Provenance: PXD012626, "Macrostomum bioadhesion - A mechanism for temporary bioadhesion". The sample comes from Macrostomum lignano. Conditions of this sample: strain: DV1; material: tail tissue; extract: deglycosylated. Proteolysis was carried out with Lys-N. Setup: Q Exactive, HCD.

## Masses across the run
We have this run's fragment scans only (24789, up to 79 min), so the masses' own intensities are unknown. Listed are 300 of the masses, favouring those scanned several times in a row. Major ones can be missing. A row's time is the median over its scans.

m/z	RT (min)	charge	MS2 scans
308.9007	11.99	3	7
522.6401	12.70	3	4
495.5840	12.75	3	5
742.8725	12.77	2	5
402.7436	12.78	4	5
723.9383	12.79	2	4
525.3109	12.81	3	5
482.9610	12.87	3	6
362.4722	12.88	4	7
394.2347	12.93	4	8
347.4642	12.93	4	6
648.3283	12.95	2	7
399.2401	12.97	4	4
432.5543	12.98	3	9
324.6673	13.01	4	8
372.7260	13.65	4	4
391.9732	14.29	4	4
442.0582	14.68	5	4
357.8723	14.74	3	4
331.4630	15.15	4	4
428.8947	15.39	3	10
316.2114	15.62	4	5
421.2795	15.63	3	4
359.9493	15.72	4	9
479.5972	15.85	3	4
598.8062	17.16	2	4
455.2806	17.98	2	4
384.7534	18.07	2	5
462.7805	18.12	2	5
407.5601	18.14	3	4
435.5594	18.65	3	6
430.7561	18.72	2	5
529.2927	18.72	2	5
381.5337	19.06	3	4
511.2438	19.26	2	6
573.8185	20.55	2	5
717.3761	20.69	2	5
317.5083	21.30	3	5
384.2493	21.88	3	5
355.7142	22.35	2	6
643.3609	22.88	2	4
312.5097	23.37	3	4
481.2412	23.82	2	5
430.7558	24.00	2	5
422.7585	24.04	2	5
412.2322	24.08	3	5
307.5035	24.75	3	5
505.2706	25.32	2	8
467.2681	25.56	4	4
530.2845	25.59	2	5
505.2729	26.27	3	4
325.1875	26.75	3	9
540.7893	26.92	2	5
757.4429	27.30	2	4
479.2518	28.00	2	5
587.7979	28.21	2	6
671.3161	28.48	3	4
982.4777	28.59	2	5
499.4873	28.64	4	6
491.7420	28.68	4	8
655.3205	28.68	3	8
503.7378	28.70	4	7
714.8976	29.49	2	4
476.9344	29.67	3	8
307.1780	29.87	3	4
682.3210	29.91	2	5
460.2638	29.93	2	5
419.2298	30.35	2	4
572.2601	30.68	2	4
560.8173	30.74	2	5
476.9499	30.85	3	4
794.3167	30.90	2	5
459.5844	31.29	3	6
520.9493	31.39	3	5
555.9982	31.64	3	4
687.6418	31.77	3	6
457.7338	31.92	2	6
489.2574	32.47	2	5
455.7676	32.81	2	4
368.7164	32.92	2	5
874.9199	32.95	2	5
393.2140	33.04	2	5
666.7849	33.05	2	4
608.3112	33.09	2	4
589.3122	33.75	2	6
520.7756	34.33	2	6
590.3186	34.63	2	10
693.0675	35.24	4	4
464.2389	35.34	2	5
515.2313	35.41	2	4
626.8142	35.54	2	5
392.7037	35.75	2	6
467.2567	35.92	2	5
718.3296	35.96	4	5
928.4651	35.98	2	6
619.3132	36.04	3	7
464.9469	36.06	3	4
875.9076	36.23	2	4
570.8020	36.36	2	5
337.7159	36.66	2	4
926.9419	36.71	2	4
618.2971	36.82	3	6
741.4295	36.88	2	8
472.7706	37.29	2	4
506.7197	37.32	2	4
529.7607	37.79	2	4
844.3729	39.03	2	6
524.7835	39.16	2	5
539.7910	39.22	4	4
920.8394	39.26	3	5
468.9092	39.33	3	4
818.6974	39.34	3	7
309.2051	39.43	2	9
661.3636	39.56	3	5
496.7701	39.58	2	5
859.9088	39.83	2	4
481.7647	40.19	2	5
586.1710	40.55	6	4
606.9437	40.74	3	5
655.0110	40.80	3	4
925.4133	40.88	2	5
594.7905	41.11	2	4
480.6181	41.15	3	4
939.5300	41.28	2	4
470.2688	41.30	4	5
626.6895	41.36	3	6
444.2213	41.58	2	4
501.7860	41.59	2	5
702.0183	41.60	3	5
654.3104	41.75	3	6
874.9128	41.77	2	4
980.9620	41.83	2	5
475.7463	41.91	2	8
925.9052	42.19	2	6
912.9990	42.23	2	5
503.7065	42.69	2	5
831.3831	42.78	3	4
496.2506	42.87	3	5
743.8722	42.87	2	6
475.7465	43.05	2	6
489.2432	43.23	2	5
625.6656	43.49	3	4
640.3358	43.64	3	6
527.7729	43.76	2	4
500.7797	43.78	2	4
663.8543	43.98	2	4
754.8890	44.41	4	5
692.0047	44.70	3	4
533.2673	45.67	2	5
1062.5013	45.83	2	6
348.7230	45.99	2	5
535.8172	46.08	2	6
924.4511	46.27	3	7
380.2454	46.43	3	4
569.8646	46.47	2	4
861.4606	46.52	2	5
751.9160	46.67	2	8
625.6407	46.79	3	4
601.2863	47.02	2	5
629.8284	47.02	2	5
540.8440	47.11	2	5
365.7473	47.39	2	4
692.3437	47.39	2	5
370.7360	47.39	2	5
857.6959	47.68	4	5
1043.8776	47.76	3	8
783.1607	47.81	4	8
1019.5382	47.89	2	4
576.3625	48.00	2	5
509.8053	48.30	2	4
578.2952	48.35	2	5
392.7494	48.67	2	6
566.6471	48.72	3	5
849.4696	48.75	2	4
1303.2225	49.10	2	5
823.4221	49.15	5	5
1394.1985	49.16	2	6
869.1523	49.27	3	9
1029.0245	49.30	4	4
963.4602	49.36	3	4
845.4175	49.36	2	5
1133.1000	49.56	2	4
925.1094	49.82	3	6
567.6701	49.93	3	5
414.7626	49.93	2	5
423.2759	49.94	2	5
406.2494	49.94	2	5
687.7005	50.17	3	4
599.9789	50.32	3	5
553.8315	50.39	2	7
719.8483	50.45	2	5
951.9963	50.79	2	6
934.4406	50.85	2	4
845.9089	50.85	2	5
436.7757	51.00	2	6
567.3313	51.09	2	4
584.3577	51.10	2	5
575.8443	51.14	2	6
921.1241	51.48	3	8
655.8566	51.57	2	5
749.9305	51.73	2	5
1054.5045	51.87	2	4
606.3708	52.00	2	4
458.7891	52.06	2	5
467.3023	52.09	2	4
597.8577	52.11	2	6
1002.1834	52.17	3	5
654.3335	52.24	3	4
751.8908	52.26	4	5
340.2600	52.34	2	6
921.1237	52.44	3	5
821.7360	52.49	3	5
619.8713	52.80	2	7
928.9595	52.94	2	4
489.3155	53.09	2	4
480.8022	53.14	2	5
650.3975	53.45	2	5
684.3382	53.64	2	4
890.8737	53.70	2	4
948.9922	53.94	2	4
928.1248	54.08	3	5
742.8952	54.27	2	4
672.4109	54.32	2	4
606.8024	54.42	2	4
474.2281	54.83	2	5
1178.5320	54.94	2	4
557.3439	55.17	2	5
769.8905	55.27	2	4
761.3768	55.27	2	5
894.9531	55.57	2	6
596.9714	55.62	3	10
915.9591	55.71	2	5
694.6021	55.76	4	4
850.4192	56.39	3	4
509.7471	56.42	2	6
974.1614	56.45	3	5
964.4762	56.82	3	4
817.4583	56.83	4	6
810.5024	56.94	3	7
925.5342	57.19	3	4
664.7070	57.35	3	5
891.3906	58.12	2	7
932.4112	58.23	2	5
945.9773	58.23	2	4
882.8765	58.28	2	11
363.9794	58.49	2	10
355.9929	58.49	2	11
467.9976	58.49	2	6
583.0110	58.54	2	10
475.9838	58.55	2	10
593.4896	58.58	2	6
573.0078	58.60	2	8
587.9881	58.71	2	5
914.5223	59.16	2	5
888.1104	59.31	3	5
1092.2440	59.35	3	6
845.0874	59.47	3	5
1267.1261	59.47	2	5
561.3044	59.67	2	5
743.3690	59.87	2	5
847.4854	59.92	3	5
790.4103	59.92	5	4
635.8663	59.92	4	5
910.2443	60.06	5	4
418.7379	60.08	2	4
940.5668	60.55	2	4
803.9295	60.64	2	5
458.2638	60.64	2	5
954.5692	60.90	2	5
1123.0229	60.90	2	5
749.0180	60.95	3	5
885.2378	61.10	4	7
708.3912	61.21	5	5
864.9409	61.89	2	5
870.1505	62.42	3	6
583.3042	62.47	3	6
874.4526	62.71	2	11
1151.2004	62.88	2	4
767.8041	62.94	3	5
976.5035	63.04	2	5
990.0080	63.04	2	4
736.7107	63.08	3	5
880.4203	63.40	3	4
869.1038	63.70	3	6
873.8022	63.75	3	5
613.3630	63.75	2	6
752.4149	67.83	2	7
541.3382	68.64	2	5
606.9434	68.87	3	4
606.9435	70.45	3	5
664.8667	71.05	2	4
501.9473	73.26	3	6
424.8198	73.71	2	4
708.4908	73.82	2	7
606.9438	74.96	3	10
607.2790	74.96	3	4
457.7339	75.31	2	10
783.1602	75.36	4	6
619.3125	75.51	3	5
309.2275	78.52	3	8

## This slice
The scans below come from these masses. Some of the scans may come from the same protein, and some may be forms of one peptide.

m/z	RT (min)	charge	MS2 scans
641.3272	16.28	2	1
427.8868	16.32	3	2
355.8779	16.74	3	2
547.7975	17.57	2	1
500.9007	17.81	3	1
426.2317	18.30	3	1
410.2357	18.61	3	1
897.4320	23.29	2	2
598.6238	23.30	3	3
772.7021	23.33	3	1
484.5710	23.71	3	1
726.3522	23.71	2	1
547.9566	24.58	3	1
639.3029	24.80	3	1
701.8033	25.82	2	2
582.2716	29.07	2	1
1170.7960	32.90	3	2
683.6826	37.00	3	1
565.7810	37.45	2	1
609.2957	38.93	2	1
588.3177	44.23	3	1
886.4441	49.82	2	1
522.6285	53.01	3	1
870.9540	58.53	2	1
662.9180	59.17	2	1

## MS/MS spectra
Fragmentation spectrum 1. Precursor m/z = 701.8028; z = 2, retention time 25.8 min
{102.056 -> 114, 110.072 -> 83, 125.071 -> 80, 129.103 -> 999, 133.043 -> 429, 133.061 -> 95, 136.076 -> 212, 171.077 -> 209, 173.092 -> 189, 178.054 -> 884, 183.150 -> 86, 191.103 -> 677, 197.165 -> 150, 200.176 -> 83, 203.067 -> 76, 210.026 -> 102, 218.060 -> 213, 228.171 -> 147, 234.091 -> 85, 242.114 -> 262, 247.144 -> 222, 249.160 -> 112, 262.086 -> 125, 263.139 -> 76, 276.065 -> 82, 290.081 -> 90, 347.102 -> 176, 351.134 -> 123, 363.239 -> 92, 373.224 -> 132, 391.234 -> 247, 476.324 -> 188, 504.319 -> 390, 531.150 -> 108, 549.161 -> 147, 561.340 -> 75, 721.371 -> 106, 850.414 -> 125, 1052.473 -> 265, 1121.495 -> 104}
Best hit: KVYIGC(cam)ESDC(cam)TA (99%)
From: Secreted protein (A0A1I8IYT8)
Explained peaks:
mz,ion
102.056,Imm-E
133.043,Imm-C(cam)
136.076,Imm-Y
173.092,y2-H2O
191.103,y2
200.176,a2
228.171,b2
347.102,int GC(cam)E
351.134,y3
363.239,a3
373.224,b3-H2O
391.234,b3
476.324,a4
504.319,b4
561.340,b5
721.371,b6
850.414,b7
1052.473,b9

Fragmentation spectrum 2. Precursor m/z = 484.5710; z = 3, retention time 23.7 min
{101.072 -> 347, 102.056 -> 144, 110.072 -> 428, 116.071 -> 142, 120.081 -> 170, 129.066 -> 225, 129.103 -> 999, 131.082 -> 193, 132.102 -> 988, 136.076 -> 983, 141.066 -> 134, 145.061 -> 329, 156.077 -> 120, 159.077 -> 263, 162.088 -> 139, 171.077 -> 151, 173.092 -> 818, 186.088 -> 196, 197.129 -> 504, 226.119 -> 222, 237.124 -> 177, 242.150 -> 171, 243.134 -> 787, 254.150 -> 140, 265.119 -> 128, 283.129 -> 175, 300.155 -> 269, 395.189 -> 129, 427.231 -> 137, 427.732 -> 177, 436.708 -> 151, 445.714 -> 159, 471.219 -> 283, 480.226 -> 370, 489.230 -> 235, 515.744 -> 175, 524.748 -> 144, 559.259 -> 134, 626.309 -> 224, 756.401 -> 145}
Best hit: KC(cam)HTVYTSASGQL (99%)
From: Secreted protein (A0A1I8IYT8)
Explained peaks:
mz,ion
101.072,Imm-Q
110.072,Imm-H
131.082,int SA-CO
132.102,y1
136.076,Imm-Y
141.066,int SA-H2O
145.061,int SG
159.077,int SA
186.088,int GQ
237.124,int YT-CO
242.150,y2-H2O
243.134,y2-NH3
265.119,int YT
300.155,y3-NH3
395.189,b6++
436.708,b7-H2O++
445.714,b7++
480.226,b8-H2O++
489.230,b8++
515.744,b9-H2O++
524.748,b9++
559.259,b10-H2O++
626.309,b5

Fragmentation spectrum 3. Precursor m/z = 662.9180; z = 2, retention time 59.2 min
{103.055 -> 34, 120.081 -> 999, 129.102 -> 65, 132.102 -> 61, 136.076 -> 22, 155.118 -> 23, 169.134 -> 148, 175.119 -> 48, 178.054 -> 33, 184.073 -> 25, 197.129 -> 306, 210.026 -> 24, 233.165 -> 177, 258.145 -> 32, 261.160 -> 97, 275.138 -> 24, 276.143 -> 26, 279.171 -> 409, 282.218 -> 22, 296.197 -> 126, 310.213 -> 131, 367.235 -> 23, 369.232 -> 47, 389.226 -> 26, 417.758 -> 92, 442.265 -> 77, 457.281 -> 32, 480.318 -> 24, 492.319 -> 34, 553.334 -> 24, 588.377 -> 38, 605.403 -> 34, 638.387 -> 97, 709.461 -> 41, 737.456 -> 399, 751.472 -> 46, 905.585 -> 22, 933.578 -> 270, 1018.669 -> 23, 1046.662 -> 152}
Best hit: KELAPVVPVIFI (99%)
From: DHC_N2 domain-containing protein (A0A1I8JH23)
Explained peaks:
mz,ion
120.081,Imm-F
132.102,y1
169.134,int PV-CO
197.129,int PV
258.145,b2
261.160,y2-H2O
279.171,y2
296.197,int PVV
310.213,int PVI
367.235,int APVV
369.232,b7++
417.758,b8++
442.265,b4
457.281,int PVIF
492.319,int PVVPV
588.377,y5
605.403,int PVVPVI
638.387,b6
709.461,a7
737.456,b7
905.585,a9
933.578,b9
1018.669,a10
1046.662,b10

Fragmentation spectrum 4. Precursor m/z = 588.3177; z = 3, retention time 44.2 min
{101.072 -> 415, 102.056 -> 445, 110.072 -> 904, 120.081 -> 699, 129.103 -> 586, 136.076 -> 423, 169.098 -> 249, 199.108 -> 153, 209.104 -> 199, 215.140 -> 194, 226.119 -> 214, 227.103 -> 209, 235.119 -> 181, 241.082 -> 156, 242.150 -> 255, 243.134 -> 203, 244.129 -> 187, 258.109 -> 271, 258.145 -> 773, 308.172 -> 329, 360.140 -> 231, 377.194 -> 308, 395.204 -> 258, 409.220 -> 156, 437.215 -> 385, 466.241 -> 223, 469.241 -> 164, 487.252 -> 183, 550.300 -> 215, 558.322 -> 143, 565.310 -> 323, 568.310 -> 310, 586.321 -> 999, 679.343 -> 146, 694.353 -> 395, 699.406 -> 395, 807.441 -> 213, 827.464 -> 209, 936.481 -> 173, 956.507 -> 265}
Best hit: KDAATVLQELEVAHPAA (99%)
From: Uncharacterized protein (BOX15_Mlig007856g2, A0A267DYR8)
Explained peaks:
mz,ion
101.072,Imm-Q
102.056,Imm-E
110.072,Imm-H
169.098,int PA
209.104,int AH
215.140,int EL-CO
226.119,b2-H2O
227.103,b2-NH3
235.119,int HP
242.150,int LQ
243.134,int EL
244.129,b2
258.109,int QE
258.145,y3
308.172,int VAH
377.194,y4-H2O
395.204,y4
437.215,int EVAH
466.241,y5
469.241,b5-H2O
487.252,b5
558.322,a6
565.310,y6
568.310,b6-H2O
586.321,b6
694.353,y7
699.406,b7
807.441,y8
827.464,b8
936.481,y9
956.507,b9

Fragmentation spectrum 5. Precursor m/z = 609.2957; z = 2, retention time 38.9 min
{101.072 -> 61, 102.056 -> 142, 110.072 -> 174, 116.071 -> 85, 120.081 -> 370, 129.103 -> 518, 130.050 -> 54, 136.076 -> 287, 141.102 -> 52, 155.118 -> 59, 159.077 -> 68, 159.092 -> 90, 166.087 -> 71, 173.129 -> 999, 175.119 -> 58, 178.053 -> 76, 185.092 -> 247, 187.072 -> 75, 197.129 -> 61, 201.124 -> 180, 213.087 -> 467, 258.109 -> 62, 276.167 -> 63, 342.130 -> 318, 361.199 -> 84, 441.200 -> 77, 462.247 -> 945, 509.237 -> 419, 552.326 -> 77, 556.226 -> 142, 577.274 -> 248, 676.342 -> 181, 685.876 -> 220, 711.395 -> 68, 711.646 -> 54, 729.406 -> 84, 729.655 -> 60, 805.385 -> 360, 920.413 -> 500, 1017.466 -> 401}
Best hit: SLPDEVDWRT (99%)
From: Cathepsin L1-like (A0A1I8GVB7)
Explained peaks:
mz,ion
102.056,y1-H2O
159.092,Imm-W
173.129,a2
185.092,int PD-CO
201.124,b2
213.087,int PD
276.167,y2
342.130,int PDE
441.200,int PDEV
462.247,y3
509.237,y8++
556.226,int PDEVD
577.274,y4
676.342,y5
805.385,y6
920.413,y7
1017.466,y8

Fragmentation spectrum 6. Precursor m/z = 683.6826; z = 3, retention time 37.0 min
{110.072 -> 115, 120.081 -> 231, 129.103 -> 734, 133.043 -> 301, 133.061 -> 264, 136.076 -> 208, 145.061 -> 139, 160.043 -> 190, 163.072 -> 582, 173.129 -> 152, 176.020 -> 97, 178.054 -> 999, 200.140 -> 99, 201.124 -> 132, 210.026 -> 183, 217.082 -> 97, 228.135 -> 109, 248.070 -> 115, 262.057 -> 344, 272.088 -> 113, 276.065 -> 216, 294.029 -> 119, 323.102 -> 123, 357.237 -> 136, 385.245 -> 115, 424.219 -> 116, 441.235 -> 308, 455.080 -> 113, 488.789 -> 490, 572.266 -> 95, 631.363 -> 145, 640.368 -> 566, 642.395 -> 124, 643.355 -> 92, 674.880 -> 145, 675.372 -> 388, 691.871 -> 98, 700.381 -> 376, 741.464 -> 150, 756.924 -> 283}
Best hit: KKTGNLVSLSEQNLVDC(cam)SG (90%)
From: Cathepsin L1-like (A0A1I8GVB7)
Explained peaks:
mz,ion
129.103,b2++
133.043,Imm-C(cam)
145.061,y2-H2O
163.072,y2
323.102,y3
642.395,b6
643.355,b12++
691.871,b13-NH3++
700.381,b13++
741.464,b7
756.924,b14++

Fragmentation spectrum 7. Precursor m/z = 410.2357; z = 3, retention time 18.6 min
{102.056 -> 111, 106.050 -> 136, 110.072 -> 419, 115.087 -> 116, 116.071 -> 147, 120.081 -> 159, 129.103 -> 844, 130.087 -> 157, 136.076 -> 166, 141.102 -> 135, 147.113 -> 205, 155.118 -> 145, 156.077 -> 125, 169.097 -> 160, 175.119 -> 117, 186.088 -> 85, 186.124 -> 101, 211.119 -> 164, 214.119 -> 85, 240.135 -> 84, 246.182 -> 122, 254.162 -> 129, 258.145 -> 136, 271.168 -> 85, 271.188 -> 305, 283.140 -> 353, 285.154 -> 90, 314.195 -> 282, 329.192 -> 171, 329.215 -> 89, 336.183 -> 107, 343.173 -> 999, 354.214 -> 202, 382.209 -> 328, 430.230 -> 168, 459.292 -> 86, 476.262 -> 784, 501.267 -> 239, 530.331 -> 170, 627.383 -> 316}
Best hit: KETAATPANVVK (99%)
From: Secreted protein (A0A1I8IYT8)
Explained peaks:
mz,ion
102.056,Imm-E
129.103,y1-H2O
130.087,y1-NH3
147.113,y1
240.135,b2-H2O
246.182,y2
258.145,b2
283.140,int PAN
285.154,int ANV
314.195,y6++
382.209,int PANV
430.230,b4
459.292,y4
501.267,b5
530.331,y5
627.383,y6

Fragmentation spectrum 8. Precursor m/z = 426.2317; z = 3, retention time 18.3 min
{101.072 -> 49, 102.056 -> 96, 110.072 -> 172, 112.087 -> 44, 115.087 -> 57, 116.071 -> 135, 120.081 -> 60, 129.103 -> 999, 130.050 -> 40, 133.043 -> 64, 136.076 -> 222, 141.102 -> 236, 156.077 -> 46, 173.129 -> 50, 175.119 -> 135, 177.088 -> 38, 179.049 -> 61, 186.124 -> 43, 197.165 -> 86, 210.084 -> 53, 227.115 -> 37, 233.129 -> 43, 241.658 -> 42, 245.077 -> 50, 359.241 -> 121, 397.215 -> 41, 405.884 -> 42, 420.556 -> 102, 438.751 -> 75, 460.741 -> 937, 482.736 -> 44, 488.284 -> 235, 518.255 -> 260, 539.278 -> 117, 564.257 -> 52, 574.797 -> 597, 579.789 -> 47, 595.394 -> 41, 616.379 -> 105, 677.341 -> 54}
Best hit: KLDSRIARC(cam)SA (99%)
From: SUEL-type lectin domain-containing protein (A0A1I8FI08)
Explained peaks:
mz,ion
112.087,Imm-R-NH3
133.043,Imm-C(cam)
177.088,y2
420.556,prec-NH3+++
460.741,y8++
518.255,y9++
564.257,y5
574.797,y10++
677.341,y6

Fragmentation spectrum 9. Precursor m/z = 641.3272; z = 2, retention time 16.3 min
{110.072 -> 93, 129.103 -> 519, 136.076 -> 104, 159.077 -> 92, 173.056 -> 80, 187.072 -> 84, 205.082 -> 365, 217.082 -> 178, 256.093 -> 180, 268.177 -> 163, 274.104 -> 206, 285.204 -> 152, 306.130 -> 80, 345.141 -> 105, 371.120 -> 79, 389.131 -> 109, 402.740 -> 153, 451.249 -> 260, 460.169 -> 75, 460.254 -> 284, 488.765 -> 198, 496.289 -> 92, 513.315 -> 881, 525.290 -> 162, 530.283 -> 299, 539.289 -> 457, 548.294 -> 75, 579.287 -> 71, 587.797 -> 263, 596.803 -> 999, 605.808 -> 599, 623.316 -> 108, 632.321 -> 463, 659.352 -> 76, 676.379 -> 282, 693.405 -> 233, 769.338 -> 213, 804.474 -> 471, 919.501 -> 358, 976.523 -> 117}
Best hit: KRLDYKDGTDA (99%)
From: Secreted protein (A0A1I8IYT8)
Explained peaks:
mz,ion
136.076,Imm-Y
159.077,int GT
173.056,int DG
187.072,y2-H2O
205.082,y2
217.082,int TD
256.093,int DGT-H2O
268.177,b2-NH3
274.104,int DGT
285.204,b2
306.130,y3
345.141,y4-H2O
389.131,int DGTD
402.740,b6++
451.249,b7-H2O++
460.169,y5-H2O
460.254,b7++
488.765,b8++
496.289,b4-NH3
513.315,b4
530.283,b9-H2O++
539.289,b9++
587.797,b10-H2O++
596.803,b10++
632.321,prec-H2O++
659.352,b5-NH3
676.379,b5
769.338,y7
804.474,b6
919.501,b7
976.523,b8

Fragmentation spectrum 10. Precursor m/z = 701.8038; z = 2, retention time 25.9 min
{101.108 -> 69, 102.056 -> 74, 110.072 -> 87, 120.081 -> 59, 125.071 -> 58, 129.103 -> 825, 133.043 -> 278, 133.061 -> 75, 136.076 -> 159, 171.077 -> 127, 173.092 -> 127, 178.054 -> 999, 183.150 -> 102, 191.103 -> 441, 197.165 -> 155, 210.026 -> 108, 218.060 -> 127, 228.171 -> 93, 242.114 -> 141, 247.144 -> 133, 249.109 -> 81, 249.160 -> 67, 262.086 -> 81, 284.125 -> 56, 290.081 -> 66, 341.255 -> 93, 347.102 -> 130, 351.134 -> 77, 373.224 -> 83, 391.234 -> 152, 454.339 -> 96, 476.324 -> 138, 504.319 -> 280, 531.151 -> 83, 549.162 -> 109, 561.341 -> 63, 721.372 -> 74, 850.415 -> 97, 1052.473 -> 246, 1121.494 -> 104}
The same precursor as scan 1 and at about the same time. Shared peaks include scan 1's b3, b4, b5, b6, b7, b9, y2 and y3.
Best hit: KVYIGC(cam)ESDC(cam)TA (99%)
From: Secreted protein (A0A1I8IYT8)
Explained peaks:
mz,ion
101.108,a1
102.056,Imm-E
133.043,Imm-C(cam)
136.076,Imm-Y
173.092,y2-H2O
191.103,y2
228.171,b2
347.102,int GC(cam)E
351.134,y3
373.224,b3-H2O
391.234,b3
476.324,a4
504.319,b4
561.341,b5
721.372,b6
850.415,b7
1052.473,b9

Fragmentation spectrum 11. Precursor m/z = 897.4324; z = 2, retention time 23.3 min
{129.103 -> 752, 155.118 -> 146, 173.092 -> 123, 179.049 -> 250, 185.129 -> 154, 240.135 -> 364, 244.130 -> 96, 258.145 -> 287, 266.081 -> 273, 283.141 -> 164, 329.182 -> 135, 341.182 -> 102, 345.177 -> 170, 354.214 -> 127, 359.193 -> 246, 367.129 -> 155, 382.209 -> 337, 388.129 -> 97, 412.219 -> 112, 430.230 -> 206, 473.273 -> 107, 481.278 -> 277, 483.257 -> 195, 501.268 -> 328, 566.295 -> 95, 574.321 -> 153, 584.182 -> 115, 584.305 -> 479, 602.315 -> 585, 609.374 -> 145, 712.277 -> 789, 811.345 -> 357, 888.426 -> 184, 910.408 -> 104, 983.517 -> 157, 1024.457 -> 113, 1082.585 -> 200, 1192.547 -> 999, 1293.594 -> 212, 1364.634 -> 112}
Relative to scan 7, this peptide measures about 565.16 Da heavier. Shared peaks include scan 7's b2, b4 and b5. Moved by the same mass: that scan's y1 to 712.277 (y6 here), y2 to 811.345 (y7 here), y4 to 1024.457 (y9 here), y6 to 1192.547 (y11 here).
Best hit: KETAATPANVVKGC(cam)TSC(cam) (99%)
From: Secreted protein (A0A1I8IYT8)
Explained peaks:
mz,ion
173.092,int TA
179.049,y1
240.135,b2-H2O
244.130,int TAA
258.145,b2
266.081,y2
283.141,int PAN
341.182,b3-H2O
345.177,int TAAT
359.193,b3
367.129,y3
382.209,int PANV
412.219,b4-H2O
430.230,b4
473.273,a5
481.278,int PANVV
483.257,b5-H2O
501.268,b5
574.321,a6
584.182,y5
584.305,b6-H2O
602.315,b6
609.374,int PANVVK
712.277,y6
811.345,y7
888.426,prec-H2O++
910.408,y8
983.517,b10
1024.457,y9
1082.585,b11
1192.547,y11
1293.594,y12
1364.634,y13

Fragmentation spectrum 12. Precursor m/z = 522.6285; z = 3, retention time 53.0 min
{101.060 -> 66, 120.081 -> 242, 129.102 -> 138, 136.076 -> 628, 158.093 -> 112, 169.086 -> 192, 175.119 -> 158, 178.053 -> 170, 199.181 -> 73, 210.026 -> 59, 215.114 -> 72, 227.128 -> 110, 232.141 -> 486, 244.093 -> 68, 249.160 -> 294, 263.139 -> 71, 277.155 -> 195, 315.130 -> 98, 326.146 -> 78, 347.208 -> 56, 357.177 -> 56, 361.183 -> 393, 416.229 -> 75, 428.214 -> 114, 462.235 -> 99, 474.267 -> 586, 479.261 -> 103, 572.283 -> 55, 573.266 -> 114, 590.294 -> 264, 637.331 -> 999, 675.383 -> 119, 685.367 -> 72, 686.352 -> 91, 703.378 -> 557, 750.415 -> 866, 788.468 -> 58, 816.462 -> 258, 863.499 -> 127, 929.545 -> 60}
Best hit: KFADQLIIYLEGR (99%)
From: Uncharacterized protein (BOX15_Mlig025564g2, A0A267E9E5)
Explained peaks:
mz,ion
120.081,Imm-F
136.076,Imm-Y
158.093,y1-NH3
175.119,y1
215.114,y2-NH3
232.141,y2
244.093,int DQ
249.160,int IY-CO
277.155,int IY
315.130,int ADQ
347.208,b3
357.177,int DQL
361.183,y3
428.214,int ADQL
462.235,b4
474.267,y4
572.283,b5-H2O
573.266,b5-NH3
590.294,b5
637.331,y5
675.383,a6
685.367,b6-H2O
686.352,b6-NH3
703.378,b6
750.415,y6
788.468,a7
816.462,b7
863.499,y7
929.545,b8

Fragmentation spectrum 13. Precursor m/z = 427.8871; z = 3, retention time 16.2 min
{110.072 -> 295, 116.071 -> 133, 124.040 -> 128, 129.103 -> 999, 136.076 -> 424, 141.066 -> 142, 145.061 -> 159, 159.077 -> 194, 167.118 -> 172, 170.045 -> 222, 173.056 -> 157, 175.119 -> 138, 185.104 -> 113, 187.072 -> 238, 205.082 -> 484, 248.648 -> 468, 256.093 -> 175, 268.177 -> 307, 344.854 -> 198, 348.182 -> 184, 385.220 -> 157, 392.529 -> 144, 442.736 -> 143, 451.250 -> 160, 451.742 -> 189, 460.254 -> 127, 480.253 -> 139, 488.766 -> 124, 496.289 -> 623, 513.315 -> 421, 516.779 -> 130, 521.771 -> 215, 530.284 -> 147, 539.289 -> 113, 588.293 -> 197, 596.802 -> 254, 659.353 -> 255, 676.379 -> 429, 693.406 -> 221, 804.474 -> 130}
The same neutral mass as scan 9, in a different charge state and at about the same time. Recurring here: scan 9's b4, b5, b6, b7++, b8++, b9++, b10++ and y2.
Best hit: KRLDYKDGTDA (99%)
From: Secreted protein (A0A1I8IYT8)
Explained peaks:
mz,ion
136.076,Imm-Y
141.066,int GT-H2O
145.061,int DG-CO
159.077,int GT
173.056,int DG
187.072,y2-H2O
205.082,y2
248.648,b4-NH3++
268.177,b2-NH3
385.220,int RLD
451.250,b7-H2O++
451.742,b7-NH3++
460.254,b7++
480.253,b8-NH3++
488.766,b8++
496.289,b4-NH3
513.315,b4
530.284,b9-H2O++
539.289,b9++
588.293,b10-NH3++
596.802,b10++
659.353,b5-NH3
676.379,b5
804.474,b6

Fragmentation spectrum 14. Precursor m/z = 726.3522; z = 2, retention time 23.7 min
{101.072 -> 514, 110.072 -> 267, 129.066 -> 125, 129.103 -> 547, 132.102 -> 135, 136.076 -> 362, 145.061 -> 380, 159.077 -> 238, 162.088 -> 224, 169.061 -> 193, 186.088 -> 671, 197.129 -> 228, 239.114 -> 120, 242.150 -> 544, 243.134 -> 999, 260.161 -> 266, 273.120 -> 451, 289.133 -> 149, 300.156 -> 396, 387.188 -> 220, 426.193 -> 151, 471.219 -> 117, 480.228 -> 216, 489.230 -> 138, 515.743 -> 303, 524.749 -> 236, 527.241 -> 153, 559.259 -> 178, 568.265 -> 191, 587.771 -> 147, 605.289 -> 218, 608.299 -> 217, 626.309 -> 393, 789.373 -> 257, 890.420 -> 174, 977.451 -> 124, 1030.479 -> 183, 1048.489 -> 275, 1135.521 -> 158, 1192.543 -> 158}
The same neutral mass as scan 2, at another charge and at about the same time. The peaks in common include that scan's b5, b8++, b9++ and y1.
Best hit: KC(cam)HTVYTSASGQL (99%)
From: Secreted protein (A0A1I8IYT8)
Explained peaks:
mz,ion
101.072,Imm-Q
110.072,Imm-H
132.102,y1
136.076,Imm-Y
145.061,int SG
159.077,int SA
186.088,int GQ
239.114,int HT
242.150,y2-H2O
243.134,y2-NH3
260.161,y2
273.120,int SGQ
289.133,b2
300.156,y3-NH3
387.188,y4-NH3
426.193,b3
480.228,b8-H2O++
489.230,b8++
515.743,b9-H2O++
524.749,b9++
527.241,b4
559.259,b10-H2O++
568.265,b10++
587.771,b11-H2O++
608.299,b5-H2O
626.309,b5
789.373,b6
890.420,b7
977.451,b8
1030.479,b9-H2O
1048.489,b9
1135.521,b10
1192.543,b11

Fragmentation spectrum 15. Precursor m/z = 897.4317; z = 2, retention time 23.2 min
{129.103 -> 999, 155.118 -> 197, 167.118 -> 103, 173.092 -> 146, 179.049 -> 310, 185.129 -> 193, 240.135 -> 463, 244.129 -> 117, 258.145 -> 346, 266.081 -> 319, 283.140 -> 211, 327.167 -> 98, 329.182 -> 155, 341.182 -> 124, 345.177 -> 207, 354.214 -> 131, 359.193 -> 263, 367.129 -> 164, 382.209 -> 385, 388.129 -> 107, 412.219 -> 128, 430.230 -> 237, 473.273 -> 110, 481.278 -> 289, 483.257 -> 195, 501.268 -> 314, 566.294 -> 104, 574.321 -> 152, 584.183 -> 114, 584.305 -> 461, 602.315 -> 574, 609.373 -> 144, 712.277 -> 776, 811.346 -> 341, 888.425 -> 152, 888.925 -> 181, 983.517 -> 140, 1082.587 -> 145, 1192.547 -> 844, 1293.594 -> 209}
The same precursor as scan 11 and at about the same time. The peaks in common include that scan's y1, y2, y3, y5, y6, y7, y11 and y12.
Best hit: KETAATPANVVKGC(cam)TSC(cam) (98%)
From: Secreted protein (A0A1I8IYT8)
Explained peaks:
mz,ion
173.092,int TA
179.049,y1
240.135,b2-H2O
244.129,int TAA
258.145,b2
266.081,y2
283.140,int PAN
341.182,b3-H2O
345.177,int TAAT
359.193,b3
367.129,y3
382.209,int PANV
412.219,b4-H2O
430.230,b4
473.273,a5
481.278,int PANVV
483.257,b5-H2O
501.268,b5
574.321,a6
584.183,y5
584.305,b6-H2O
602.315,b6
609.373,int PANVVK
712.277,y6
811.346,y7
888.425,prec-H2O++
888.925,prec-NH3++
983.517,b10
1082.587,b11
1192.547,y11
1293.594,y12

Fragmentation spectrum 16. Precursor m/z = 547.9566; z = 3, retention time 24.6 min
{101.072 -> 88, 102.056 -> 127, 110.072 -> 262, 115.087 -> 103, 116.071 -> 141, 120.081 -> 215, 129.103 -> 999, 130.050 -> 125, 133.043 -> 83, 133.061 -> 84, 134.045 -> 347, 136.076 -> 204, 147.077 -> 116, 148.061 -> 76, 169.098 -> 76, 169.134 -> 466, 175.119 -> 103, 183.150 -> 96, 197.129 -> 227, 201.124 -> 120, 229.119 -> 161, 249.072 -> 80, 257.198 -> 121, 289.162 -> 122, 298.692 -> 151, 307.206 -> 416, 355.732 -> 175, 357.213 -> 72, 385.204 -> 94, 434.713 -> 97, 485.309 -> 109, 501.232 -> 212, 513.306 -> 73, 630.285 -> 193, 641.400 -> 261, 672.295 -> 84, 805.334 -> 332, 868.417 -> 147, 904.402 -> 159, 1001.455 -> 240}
Best hit: KKLDGVPVVRDEGDD (99%)
From: Dynein axonemal light chain 1 (BOX15_Mlig002838g1, A0A267GPI9)
Explained peaks:
mz,ion
102.056,Imm-E
129.103,b2++
134.045,y1
249.072,y2
257.198,b2
357.213,int KLD
485.309,b4
501.232,y9++
641.400,b6
805.334,y7
904.402,y8
1001.455,y9

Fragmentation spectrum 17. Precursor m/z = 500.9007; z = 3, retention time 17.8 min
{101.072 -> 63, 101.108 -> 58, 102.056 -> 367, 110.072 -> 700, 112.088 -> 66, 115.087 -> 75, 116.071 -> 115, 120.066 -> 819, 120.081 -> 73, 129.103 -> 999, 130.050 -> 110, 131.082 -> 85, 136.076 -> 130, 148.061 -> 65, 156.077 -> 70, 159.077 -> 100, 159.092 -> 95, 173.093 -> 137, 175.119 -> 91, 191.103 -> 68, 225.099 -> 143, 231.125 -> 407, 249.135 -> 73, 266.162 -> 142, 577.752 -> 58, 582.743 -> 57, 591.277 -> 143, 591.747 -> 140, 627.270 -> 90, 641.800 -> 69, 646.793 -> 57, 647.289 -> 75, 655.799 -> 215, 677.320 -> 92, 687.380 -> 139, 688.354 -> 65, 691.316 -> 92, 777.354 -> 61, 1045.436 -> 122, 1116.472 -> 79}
Best hit: KHSAEGNWRDEAT (90%)
From: Dynein axonemal light chain 1 (BOX15_Mlig002838g1, A0A267GPI9)
Explained peaks:
mz,ion
101.108,a1
102.056,y1-H2O
110.072,Imm-H
112.088,Imm-R-NH3
120.066,y1
131.082,int SA-CO
159.077,int SA
159.092,Imm-W
173.093,y2-H2O
191.103,y2
225.099,int HS
249.135,b2-NH3
266.162,b2
591.277,y5
646.793,b11-H2O++
647.289,b11-NH3++
655.799,b11++
691.316,b12++
777.354,y6

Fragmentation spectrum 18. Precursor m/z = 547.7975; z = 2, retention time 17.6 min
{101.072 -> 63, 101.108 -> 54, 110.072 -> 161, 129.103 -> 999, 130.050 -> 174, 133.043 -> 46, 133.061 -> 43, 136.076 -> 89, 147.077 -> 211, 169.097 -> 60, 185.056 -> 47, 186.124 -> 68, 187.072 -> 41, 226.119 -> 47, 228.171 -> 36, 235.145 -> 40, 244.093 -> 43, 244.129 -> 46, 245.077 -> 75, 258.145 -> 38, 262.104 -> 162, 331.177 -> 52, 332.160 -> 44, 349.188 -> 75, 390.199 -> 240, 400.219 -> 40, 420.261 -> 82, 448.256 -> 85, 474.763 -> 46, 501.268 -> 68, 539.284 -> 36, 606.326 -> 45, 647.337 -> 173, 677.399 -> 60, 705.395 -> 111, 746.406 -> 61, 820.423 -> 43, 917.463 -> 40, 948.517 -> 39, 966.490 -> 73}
Best hit: KGYVTGVKDQ (99%)
From: Cathepsin L1-like (A0A1I8GVB7)
Explained peaks:
mz,ion
101.072,Imm-Q
101.108,a1
130.050,y1-NH3
136.076,Imm-Y
147.077,y1
169.097,b2-NH3
186.124,b2
228.171,int VK
244.093,y2-H2O
244.129,int KD
245.077,y2-NH3
258.145,int VTG
262.104,y2
331.177,b3-H2O
332.160,b3-NH3
349.188,b3
390.199,y3
400.219,int GVKD
420.261,a4
448.256,b4
474.763,b9++
539.284,prec-NH3++
606.326,b6
647.337,y6
677.399,a7
705.395,b7
746.406,y7
948.517,b9
966.490,y9

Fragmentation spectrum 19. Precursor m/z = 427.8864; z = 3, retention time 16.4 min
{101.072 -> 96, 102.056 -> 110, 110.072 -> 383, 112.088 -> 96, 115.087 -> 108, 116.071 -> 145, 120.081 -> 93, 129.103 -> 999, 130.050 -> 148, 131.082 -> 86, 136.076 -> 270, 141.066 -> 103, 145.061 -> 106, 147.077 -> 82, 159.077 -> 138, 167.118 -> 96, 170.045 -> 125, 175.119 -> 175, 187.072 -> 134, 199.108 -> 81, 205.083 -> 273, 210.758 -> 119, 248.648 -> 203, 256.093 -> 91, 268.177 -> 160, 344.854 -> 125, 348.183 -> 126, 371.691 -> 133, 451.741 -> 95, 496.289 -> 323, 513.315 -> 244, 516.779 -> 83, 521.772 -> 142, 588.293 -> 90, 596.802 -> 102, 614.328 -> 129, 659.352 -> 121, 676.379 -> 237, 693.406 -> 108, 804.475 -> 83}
The same precursor as scan 13 and at about the same time. Shared peaks include scan 13's b4, b5, b6, b10++ and y2.
Best hit: KRLDYKDGTDA (99%)
From: Secreted protein (A0A1I8IYT8)
Explained peaks:
mz,ion
112.088,Imm-R-NH3
136.076,Imm-Y
187.072,y2-H2O
205.083,y2
248.648,b4-NH3++
268.177,b2-NH3
451.741,b7-NH3++
496.289,b4-NH3
513.315,b4
588.293,b10-NH3++
596.802,b10++
659.352,b5-NH3
676.379,b5
804.475,b6

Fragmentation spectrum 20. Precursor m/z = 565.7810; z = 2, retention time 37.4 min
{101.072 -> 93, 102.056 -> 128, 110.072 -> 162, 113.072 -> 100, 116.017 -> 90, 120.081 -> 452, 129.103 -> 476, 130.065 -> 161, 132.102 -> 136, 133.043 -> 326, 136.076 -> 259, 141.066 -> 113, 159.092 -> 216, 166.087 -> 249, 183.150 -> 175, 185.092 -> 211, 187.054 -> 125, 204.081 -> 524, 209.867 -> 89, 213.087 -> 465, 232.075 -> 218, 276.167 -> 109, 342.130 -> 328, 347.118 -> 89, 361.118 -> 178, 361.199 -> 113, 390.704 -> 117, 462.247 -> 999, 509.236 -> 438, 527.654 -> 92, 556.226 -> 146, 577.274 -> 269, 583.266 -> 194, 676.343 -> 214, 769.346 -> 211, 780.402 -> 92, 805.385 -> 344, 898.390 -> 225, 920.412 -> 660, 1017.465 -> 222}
Against scan 5, the neutral mass is about 87.03 Da lighter. Shared peaks include scan 5's y2, y3, y4, y5, y6, y7, y8 and y8++.
Best hit: LPDEVDWRT (99%)
From: Cathepsin L1-like (A0A1I8GVB7)
Explained peaks:
mz,ion
102.056,y1-H2O
159.092,Imm-W
183.150,a2
276.167,y2
342.130,int PDE
462.247,y3
509.236,y8++
556.226,int PDEVD
577.274,y4
676.343,y5
805.385,y6
920.412,y7
1017.465,y8

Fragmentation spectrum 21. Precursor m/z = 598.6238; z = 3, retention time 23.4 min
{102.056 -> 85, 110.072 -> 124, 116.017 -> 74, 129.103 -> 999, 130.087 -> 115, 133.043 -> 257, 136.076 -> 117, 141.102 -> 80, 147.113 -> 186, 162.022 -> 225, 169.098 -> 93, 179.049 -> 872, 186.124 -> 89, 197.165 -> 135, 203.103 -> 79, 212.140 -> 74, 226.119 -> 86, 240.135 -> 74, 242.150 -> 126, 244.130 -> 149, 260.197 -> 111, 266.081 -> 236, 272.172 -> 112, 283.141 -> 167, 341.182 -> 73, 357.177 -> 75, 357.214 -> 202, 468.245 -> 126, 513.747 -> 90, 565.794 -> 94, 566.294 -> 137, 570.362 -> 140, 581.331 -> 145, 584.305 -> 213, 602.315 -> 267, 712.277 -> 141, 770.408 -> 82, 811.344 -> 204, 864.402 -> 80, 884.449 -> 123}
The same neutral mass as scan 11, in a different charge state and at about the same time. Recurring here: scan 11's b6, y1, y2, y6 and y7.
Best hit: KETAATPANVVKGC(cam)TSC(cam) (90%)
From: Secreted protein (A0A1I8IYT8)
Explained peaks:
mz,ion
102.056,Imm-E
133.043,Imm-C(cam)
179.049,y1
226.119,int TAA-H2O
240.135,b2-H2O
244.130,int TAA
266.081,y2
283.141,int PAN
341.182,b3-H2O
584.305,b6-H2O
602.315,b6
712.277,y6
770.408,b8
811.344,y7
884.449,b9

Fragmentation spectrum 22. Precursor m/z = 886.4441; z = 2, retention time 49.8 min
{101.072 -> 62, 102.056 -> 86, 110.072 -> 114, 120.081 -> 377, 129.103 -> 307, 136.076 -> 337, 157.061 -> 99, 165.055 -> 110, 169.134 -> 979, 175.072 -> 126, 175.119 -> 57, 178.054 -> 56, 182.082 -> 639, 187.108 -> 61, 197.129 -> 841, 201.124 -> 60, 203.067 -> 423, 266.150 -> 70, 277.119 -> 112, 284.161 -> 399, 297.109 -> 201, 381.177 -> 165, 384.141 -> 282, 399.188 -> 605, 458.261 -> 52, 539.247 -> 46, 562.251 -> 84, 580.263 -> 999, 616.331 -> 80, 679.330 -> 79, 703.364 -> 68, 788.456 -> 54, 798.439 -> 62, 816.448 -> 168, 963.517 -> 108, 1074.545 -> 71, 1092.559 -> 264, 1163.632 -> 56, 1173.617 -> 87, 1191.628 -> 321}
Best hit: KLSESASLFEVPVSDY selected as M+1 (99%)
From: DHC_N2 domain-containing protein (A0A1I8JH23)
Explained peaks:
mz,ion
102.056,Imm-E
120.081,Imm-F
136.076,Imm-Y
169.134,int VP-CO
175.072,int SD-CO
182.082,y1
187.108,int VS
197.129,int VP
201.124,int LS
203.067,int SD
266.150,int PVS-H2O
277.119,int FE
284.161,int PVS
297.109,y2
384.141,y3
399.188,int PVSD
458.261,b4
562.251,y5-H2O
580.263,y5
616.331,b6
679.330,y6
703.364,b7
788.456,a8
798.439,b8-H2O
816.448,b8
963.517,b9
1074.545,b10-H2O
1092.559,b10
1163.632,a11
1173.617,b11-H2O
1191.628,b11

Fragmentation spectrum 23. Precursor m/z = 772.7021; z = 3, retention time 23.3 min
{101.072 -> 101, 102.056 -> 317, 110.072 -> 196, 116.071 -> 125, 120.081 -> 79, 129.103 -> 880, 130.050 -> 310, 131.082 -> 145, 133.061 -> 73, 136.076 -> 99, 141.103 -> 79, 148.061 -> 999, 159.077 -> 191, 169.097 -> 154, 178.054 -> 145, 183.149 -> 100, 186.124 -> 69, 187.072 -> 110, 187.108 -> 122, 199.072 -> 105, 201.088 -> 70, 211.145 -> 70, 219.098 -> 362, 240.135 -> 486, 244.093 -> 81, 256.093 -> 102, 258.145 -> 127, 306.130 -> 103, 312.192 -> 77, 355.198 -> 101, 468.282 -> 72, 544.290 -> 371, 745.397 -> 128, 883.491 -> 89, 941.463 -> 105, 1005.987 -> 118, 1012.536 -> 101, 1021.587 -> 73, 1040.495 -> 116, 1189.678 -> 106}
Best hit: KEPLTSVQEKPTEEGGGGGESAE (90%)
From: Uncharacterized protein (BOX15_Mlig010909g1, A0A267G6H8)
Explained peaks:
mz,ion
101.072,Imm-Q
102.056,Imm-E
130.050,y1-H2O
131.082,int SA-CO
148.061,y1
159.077,int SA
169.097,b3-H2O++
183.149,int PL-CO
187.072,int EG
187.108,int SV
201.088,y2-H2O
211.145,int PL
219.098,y2
240.135,b2-H2O
244.093,int EGG
258.145,b2
306.130,y3
312.192,int PLT
355.198,b3
468.282,b4
883.491,b8
941.463,b19++
1005.987,b20++
1012.536,b9
1040.495,b21-H2O++

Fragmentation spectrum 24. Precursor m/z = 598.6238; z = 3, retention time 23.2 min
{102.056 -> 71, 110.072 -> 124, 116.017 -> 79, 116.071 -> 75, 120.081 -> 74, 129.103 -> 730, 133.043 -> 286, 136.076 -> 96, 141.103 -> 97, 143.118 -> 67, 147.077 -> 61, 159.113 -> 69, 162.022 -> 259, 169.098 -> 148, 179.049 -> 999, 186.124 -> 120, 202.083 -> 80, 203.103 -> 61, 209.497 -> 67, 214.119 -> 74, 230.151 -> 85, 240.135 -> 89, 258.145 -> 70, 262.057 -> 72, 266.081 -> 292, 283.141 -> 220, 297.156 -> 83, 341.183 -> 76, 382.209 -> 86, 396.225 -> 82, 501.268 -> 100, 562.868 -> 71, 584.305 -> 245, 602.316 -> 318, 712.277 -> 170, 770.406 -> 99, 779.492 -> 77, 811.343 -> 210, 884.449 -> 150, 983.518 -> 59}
Same precursor as scan 21 and at about the same time. The peaks in common include scan 21's b6, b8, b9, y1, y2, y6 and y7.
Best hit: KETAATPANVVKGC(cam)TSC(cam) (99%)
From: Secreted protein (A0A1I8IYT8)
Explained peaks:
mz,ion
102.056,Imm-E
133.043,Imm-C(cam)
141.103,int PA-CO
169.098,int PA
179.049,y1
186.124,int KG
214.119,int NV
230.151,a2
240.135,b2-H2O
258.145,b2
266.081,y2
283.141,int PAN
341.183,b3-H2O
382.209,int PANV
501.268,b5
584.305,b6-H2O
602.316,b6
712.277,y6
770.406,b8
811.343,y7
884.449,b9
983.518,b10

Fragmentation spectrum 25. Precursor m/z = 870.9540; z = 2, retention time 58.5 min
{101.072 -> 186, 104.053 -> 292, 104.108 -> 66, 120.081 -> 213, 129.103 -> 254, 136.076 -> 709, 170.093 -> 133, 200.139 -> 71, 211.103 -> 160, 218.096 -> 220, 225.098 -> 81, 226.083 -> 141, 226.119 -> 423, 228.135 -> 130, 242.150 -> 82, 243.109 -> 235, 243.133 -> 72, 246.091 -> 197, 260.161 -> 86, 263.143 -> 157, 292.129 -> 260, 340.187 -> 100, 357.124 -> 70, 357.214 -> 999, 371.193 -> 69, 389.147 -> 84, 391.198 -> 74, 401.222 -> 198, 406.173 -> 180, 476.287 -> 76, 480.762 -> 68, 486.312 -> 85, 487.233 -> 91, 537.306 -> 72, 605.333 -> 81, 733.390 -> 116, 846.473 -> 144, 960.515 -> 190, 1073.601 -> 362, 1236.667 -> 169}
Best hit: KSFLEQINLYQNML (99%)
From: DHC_N2 domain-containing protein (A0A1I8JH23)
Explained peaks:
mz,ion
101.072,Imm-Q
104.053,Imm-M
120.081,Imm-F
136.076,Imm-Y
263.143,y2
371.193,int LEQ
391.198,int NLY
406.173,int YQN
476.287,b4
480.762,b8++
487.233,y4-H2O
537.306,b9++
605.333,b5
733.390,b6
846.473,b7
960.515,b8
1073.601,b9
1236.667,b10

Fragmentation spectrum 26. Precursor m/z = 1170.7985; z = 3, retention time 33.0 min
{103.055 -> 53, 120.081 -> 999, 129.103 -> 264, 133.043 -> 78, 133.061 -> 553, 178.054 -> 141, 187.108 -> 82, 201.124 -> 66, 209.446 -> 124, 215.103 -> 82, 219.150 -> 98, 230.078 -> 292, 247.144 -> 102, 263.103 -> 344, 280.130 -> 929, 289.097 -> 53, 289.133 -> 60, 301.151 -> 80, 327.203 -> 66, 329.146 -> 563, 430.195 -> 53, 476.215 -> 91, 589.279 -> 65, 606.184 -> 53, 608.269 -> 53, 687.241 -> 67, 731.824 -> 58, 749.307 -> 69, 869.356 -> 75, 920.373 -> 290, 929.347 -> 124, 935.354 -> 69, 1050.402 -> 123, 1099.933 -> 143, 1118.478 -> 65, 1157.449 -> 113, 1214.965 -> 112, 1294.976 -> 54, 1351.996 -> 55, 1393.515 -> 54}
Best hit: KC(cam)GATAC(cam)GNPTKTDC(cam)DSC(cam)DVDDC(cam)NTVNDVFN (99%)
From: Secreted protein (A0A1I8IYT8)
Explained peaks:
mz,ion
120.081,Imm-F
133.043,Imm-C(cam)
133.061,y1
187.108,int DV-CO
201.124,int TV
215.103,int DV
219.150,int VF-CO
230.078,int ND
247.144,int VF
263.103,y2-NH3
280.130,y2
289.097,int C(cam)GA
289.133,b2
301.151,int GATA
327.203,int PTK
329.146,int VND
430.195,int TVND
476.215,y4-H2O
589.279,b6
608.269,y5
731.824,b14++
749.307,b7
869.356,b16++
920.373,b9
1050.402,b19++
1099.933,b20++
1118.478,b11
1157.449,b21++
1214.965,b22++
1294.976,b23++
1351.996,b24++
1393.515,b25-H2O++

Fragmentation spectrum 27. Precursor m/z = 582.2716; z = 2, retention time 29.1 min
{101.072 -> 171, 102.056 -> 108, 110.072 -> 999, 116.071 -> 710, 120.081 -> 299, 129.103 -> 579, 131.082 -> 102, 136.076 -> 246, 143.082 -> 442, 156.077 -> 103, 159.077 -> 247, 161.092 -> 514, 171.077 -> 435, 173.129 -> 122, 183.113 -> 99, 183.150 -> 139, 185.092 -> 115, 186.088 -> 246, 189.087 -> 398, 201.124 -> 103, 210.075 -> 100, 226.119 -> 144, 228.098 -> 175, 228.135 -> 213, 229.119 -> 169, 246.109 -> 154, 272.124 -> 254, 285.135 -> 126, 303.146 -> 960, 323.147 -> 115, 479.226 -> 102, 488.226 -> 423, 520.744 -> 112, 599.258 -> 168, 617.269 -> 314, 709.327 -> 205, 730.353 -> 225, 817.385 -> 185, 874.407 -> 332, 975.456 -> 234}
Best hit: STTGSLEGQHF (99%)
From: Cathepsin L1-like (A0A1I8GVB7)
Explained peaks:
mz,ion
101.072,Imm-Q
102.056,Imm-E
110.072,Imm-H
120.081,Imm-F
131.082,int TG-CO
159.077,int TG
161.092,a2
171.077,b2-H2O
173.129,int SL-CO
183.113,int SL-H2O
186.088,int GQ
189.087,b2
201.124,int SL
228.098,int TGS-H2O
246.109,int TGS
272.124,b3-H2O
285.135,y2-H2O
303.146,y2
323.147,int GQH
479.226,y9-H2O++
488.226,y4
599.258,y5-H2O
617.269,y5
730.353,y6
817.385,y7
874.407,y8
975.456,y9

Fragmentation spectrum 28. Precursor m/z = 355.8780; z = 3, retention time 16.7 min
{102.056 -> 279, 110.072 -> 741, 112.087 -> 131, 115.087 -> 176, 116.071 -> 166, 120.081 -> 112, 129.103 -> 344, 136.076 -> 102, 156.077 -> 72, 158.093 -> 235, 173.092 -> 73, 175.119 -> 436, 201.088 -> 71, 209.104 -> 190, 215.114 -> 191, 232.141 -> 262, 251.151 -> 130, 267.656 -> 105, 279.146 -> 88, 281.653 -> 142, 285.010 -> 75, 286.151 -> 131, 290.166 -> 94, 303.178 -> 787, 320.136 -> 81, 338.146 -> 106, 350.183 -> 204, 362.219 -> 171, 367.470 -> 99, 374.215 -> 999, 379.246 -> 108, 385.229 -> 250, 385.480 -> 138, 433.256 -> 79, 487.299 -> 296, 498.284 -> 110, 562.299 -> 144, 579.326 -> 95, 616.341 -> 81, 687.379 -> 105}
Best hit: KIHAELAAGR (99%)
From: Uncharacterized protein (BOX15_Mlig007856g2, A0A267DYR8)
Explained peaks:
mz,ion
102.056,Imm-E
110.072,Imm-H
112.087,Imm-R-NH3
158.093,y1-NH3
173.092,int AE-CO
175.119,y1
201.088,int AE
209.104,int HA
215.114,y2-NH3
232.141,y2
251.151,int IH
281.653,b5-NH3++
286.151,y3-NH3
290.166,b5++
303.178,y3
320.136,int HAE-H2O
338.146,int HAE
362.219,b3-NH3
374.215,y4
379.246,b3
433.256,b4-NH3
487.299,y5
562.299,b5-NH3
579.326,b5
616.341,y6
687.379,y7

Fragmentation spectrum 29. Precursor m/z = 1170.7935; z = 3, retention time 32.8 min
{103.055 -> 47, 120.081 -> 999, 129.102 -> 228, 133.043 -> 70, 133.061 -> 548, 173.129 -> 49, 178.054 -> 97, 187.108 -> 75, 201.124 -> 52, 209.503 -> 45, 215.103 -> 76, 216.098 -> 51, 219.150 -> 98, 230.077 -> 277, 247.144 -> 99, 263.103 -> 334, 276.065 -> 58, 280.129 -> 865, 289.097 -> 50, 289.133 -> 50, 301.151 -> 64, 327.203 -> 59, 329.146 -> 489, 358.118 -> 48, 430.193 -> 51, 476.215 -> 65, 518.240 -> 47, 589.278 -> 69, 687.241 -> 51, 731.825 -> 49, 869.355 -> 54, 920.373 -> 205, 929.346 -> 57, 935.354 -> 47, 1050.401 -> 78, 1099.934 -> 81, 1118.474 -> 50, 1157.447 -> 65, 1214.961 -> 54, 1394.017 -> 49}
Same precursor as scan 26 and at about the same time. Recurring here: scan 26's b14++, b16++, b19++, b20++, b21++, b22++, y1 and y2.
Best hit: KC(cam)GATAC(cam)GNPTKTDC(cam)DSC(cam)DVDDC(cam)NTVNDVFN (90%)
From: Secreted protein (A0A1I8IYT8)
Explained peaks:
mz,ion
120.081,Imm-F
133.043,Imm-C(cam)
133.061,y1
173.129,int TV-CO
187.108,int DV-CO
201.124,int TV
215.103,int DV
216.098,int NT
219.150,int VF-CO
230.077,int ND
247.144,int VF
263.103,y2-NH3
276.065,int DC(cam)
280.129,y2
289.097,int C(cam)GA
289.133,b2
301.151,int GATA
327.203,int PTK
329.146,int VND
430.193,int TVND
476.215,y4-H2O
518.240,b5
589.278,b6
731.825,b14++
869.355,b16++
920.373,b9
1050.401,b19++
1099.934,b20++
1118.474,b11
1157.447,b21++
1214.961,b22++
1394.017,b25-NH3++

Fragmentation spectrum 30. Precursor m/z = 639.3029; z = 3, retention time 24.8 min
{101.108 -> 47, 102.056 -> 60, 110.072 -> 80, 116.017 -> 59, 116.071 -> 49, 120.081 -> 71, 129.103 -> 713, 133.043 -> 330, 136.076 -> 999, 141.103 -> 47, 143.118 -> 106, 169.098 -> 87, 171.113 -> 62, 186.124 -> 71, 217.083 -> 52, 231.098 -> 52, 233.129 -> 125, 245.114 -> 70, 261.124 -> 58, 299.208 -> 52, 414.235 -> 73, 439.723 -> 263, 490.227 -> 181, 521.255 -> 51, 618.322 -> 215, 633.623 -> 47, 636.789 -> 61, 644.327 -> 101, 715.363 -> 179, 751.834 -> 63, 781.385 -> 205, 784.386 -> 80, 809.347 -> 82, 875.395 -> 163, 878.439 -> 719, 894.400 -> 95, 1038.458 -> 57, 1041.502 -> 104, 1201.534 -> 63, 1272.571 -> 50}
Best hit: KGIDTEAC(cam)YPYKARDE (99%)
From: Cathepsin L1-like (A0A1I8GVB7)
Explained peaks:
mz,ion
101.108,a1
102.056,Imm-E
133.043,Imm-C(cam)
136.076,Imm-Y
141.103,b3-H2O++
143.118,int GI-CO
169.098,b2-NH3
171.113,int GI
186.124,b2
217.083,int DT
231.098,int TE
233.129,int YP-CO
261.124,int YP
299.208,b3
414.235,b4
439.723,y7++
490.227,y4
521.255,y8++
618.322,y5
633.623,prec-NH3+++
636.789,y10++
644.327,b6
715.363,b7
751.834,y12++
781.385,y6
809.347,y13++
875.395,b8
878.439,y7
894.400,y15++
1038.458,b9
1041.502,y8
1201.534,y9
1272.571,y10

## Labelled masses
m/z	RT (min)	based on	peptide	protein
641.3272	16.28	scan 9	KRLDYKDGTDA	Secreted protein (A0A1I8IYT8)
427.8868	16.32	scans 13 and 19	KRLDYKDGTDA	Secreted protein (A0A1I8IYT8)
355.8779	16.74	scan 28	KIHAELAAGR	Uncharacterized protein (A0A267DYR8)
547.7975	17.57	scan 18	KGYVTGVKDQ	Cathepsin L1-like (A0A1I8GVB7)
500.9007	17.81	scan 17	KHSAEGNWRDEAT	Dynein axonemal light chain 1 (A0A267GPI9)
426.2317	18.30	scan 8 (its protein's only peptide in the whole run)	KLDSRIARC(cam)SA	SUEL-type lectin domain-containing protein (A0A1I8FI08) (rests on one peptide)
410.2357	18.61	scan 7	KETAATPANVVK	Secreted protein (A0A1I8IYT8)
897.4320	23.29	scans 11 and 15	KETAATPANVVKGC(cam)TSC(cam)	Secreted protein (A0A1I8IYT8)
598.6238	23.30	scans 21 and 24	KETAATPANVVKGC(cam)TSC(cam)	Secreted protein (A0A1I8IYT8)
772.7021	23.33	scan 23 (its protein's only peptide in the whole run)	KEPLTSVQEKPTEEGGGGGESAE	Uncharacterized protein (A0A267G6H8) (rests on one peptide)
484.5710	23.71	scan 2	KC(cam)HTVYTSASGQL	Secreted protein (A0A1I8IYT8)
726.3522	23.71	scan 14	KC(cam)HTVYTSASGQL	Secreted protein (A0A1I8IYT8)
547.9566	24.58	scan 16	KKLDGVPVVRDEGDD	Dynein axonemal light chain 1 (A0A267GPI9)
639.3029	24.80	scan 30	KGIDTEAC(cam)YPYKARDE	Cathepsin L1-like (A0A1I8GVB7)
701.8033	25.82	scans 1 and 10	KVYIGC(cam)ESDC(cam)TA	Secreted protein (A0A1I8IYT8)
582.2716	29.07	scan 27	STTGSLEGQHF	Cathepsin L1-like (A0A1I8GVB7)
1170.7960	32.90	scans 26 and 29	KC(cam)GATAC(cam)GNPTKTDC(cam)DSC(cam)DVDDC(cam)NTVNDVFN	Secreted protein (A0A1I8IYT8)
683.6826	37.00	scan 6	KKTGNLVSLSEQNLVDC(cam)SG	Cathepsin L1-like (A0A1I8GVB7)
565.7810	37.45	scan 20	LPDEVDWRT	Cathepsin L1-like (A0A1I8GVB7)
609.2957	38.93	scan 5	SLPDEVDWRT	Cathepsin L1-like (A0A1I8GVB7)
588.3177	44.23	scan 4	KDAATVLQELEVAHPAA	Uncharacterized protein (A0A267DYR8)
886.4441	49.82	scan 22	KLSESASLFEVPVSDY selected as M+1	DHC_N2 domain-containing protein (A0A1I8JH23)
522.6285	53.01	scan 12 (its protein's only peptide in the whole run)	KFADQLIIYLEGR	Uncharacterized protein (A0A267E9E5) (rests on one peptide)
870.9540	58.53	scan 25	KSFLEQINLYQNML	DHC_N2 domain-containing protein (A0A1I8JH23)
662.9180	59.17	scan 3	KELAPVVPVIFI	DHC_N2 domain-containing protein (A0A1I8JH23)

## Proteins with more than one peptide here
- Scans 1, 2, 7, 9, 10, 11, 13, 14, 15, 19, 21, 24, 26 and 29: 6 peptides of Secreted protein (A0A1I8IYT8). These scans cover residues 60-72, 78-108 and 139-178 of its 453 residues.
- Scans 3, 22 and 25: 3 peptides of DHC_N2 domain-containing protein (A0A1I8JH23). These scans cover residues 755-770, 2508-2521 and 3892-3903 of its 3957 residues.
- Scans 4 and 28: 2 peptides of Uncharacterized protein (BOX15_Mlig007856g2, A0A267DYR8). These scans cover residues 67-83 and 468-477 of its 548 residues.
- Scans 5, 6, 18, 20, 27 and 30: 6 peptides of Cathepsin L1-like (A0A1I8GVB7). These scans cover residues 114-133, 143-172 and 195-210 of its 331 residues.
- Scans 16 and 17: 2 peptides of Dynein axonemal light chain 1 (BOX15_Mlig002838g1, A0A267GPI9). These scans cover residues 153-165 and 172-186 of its 186 residues.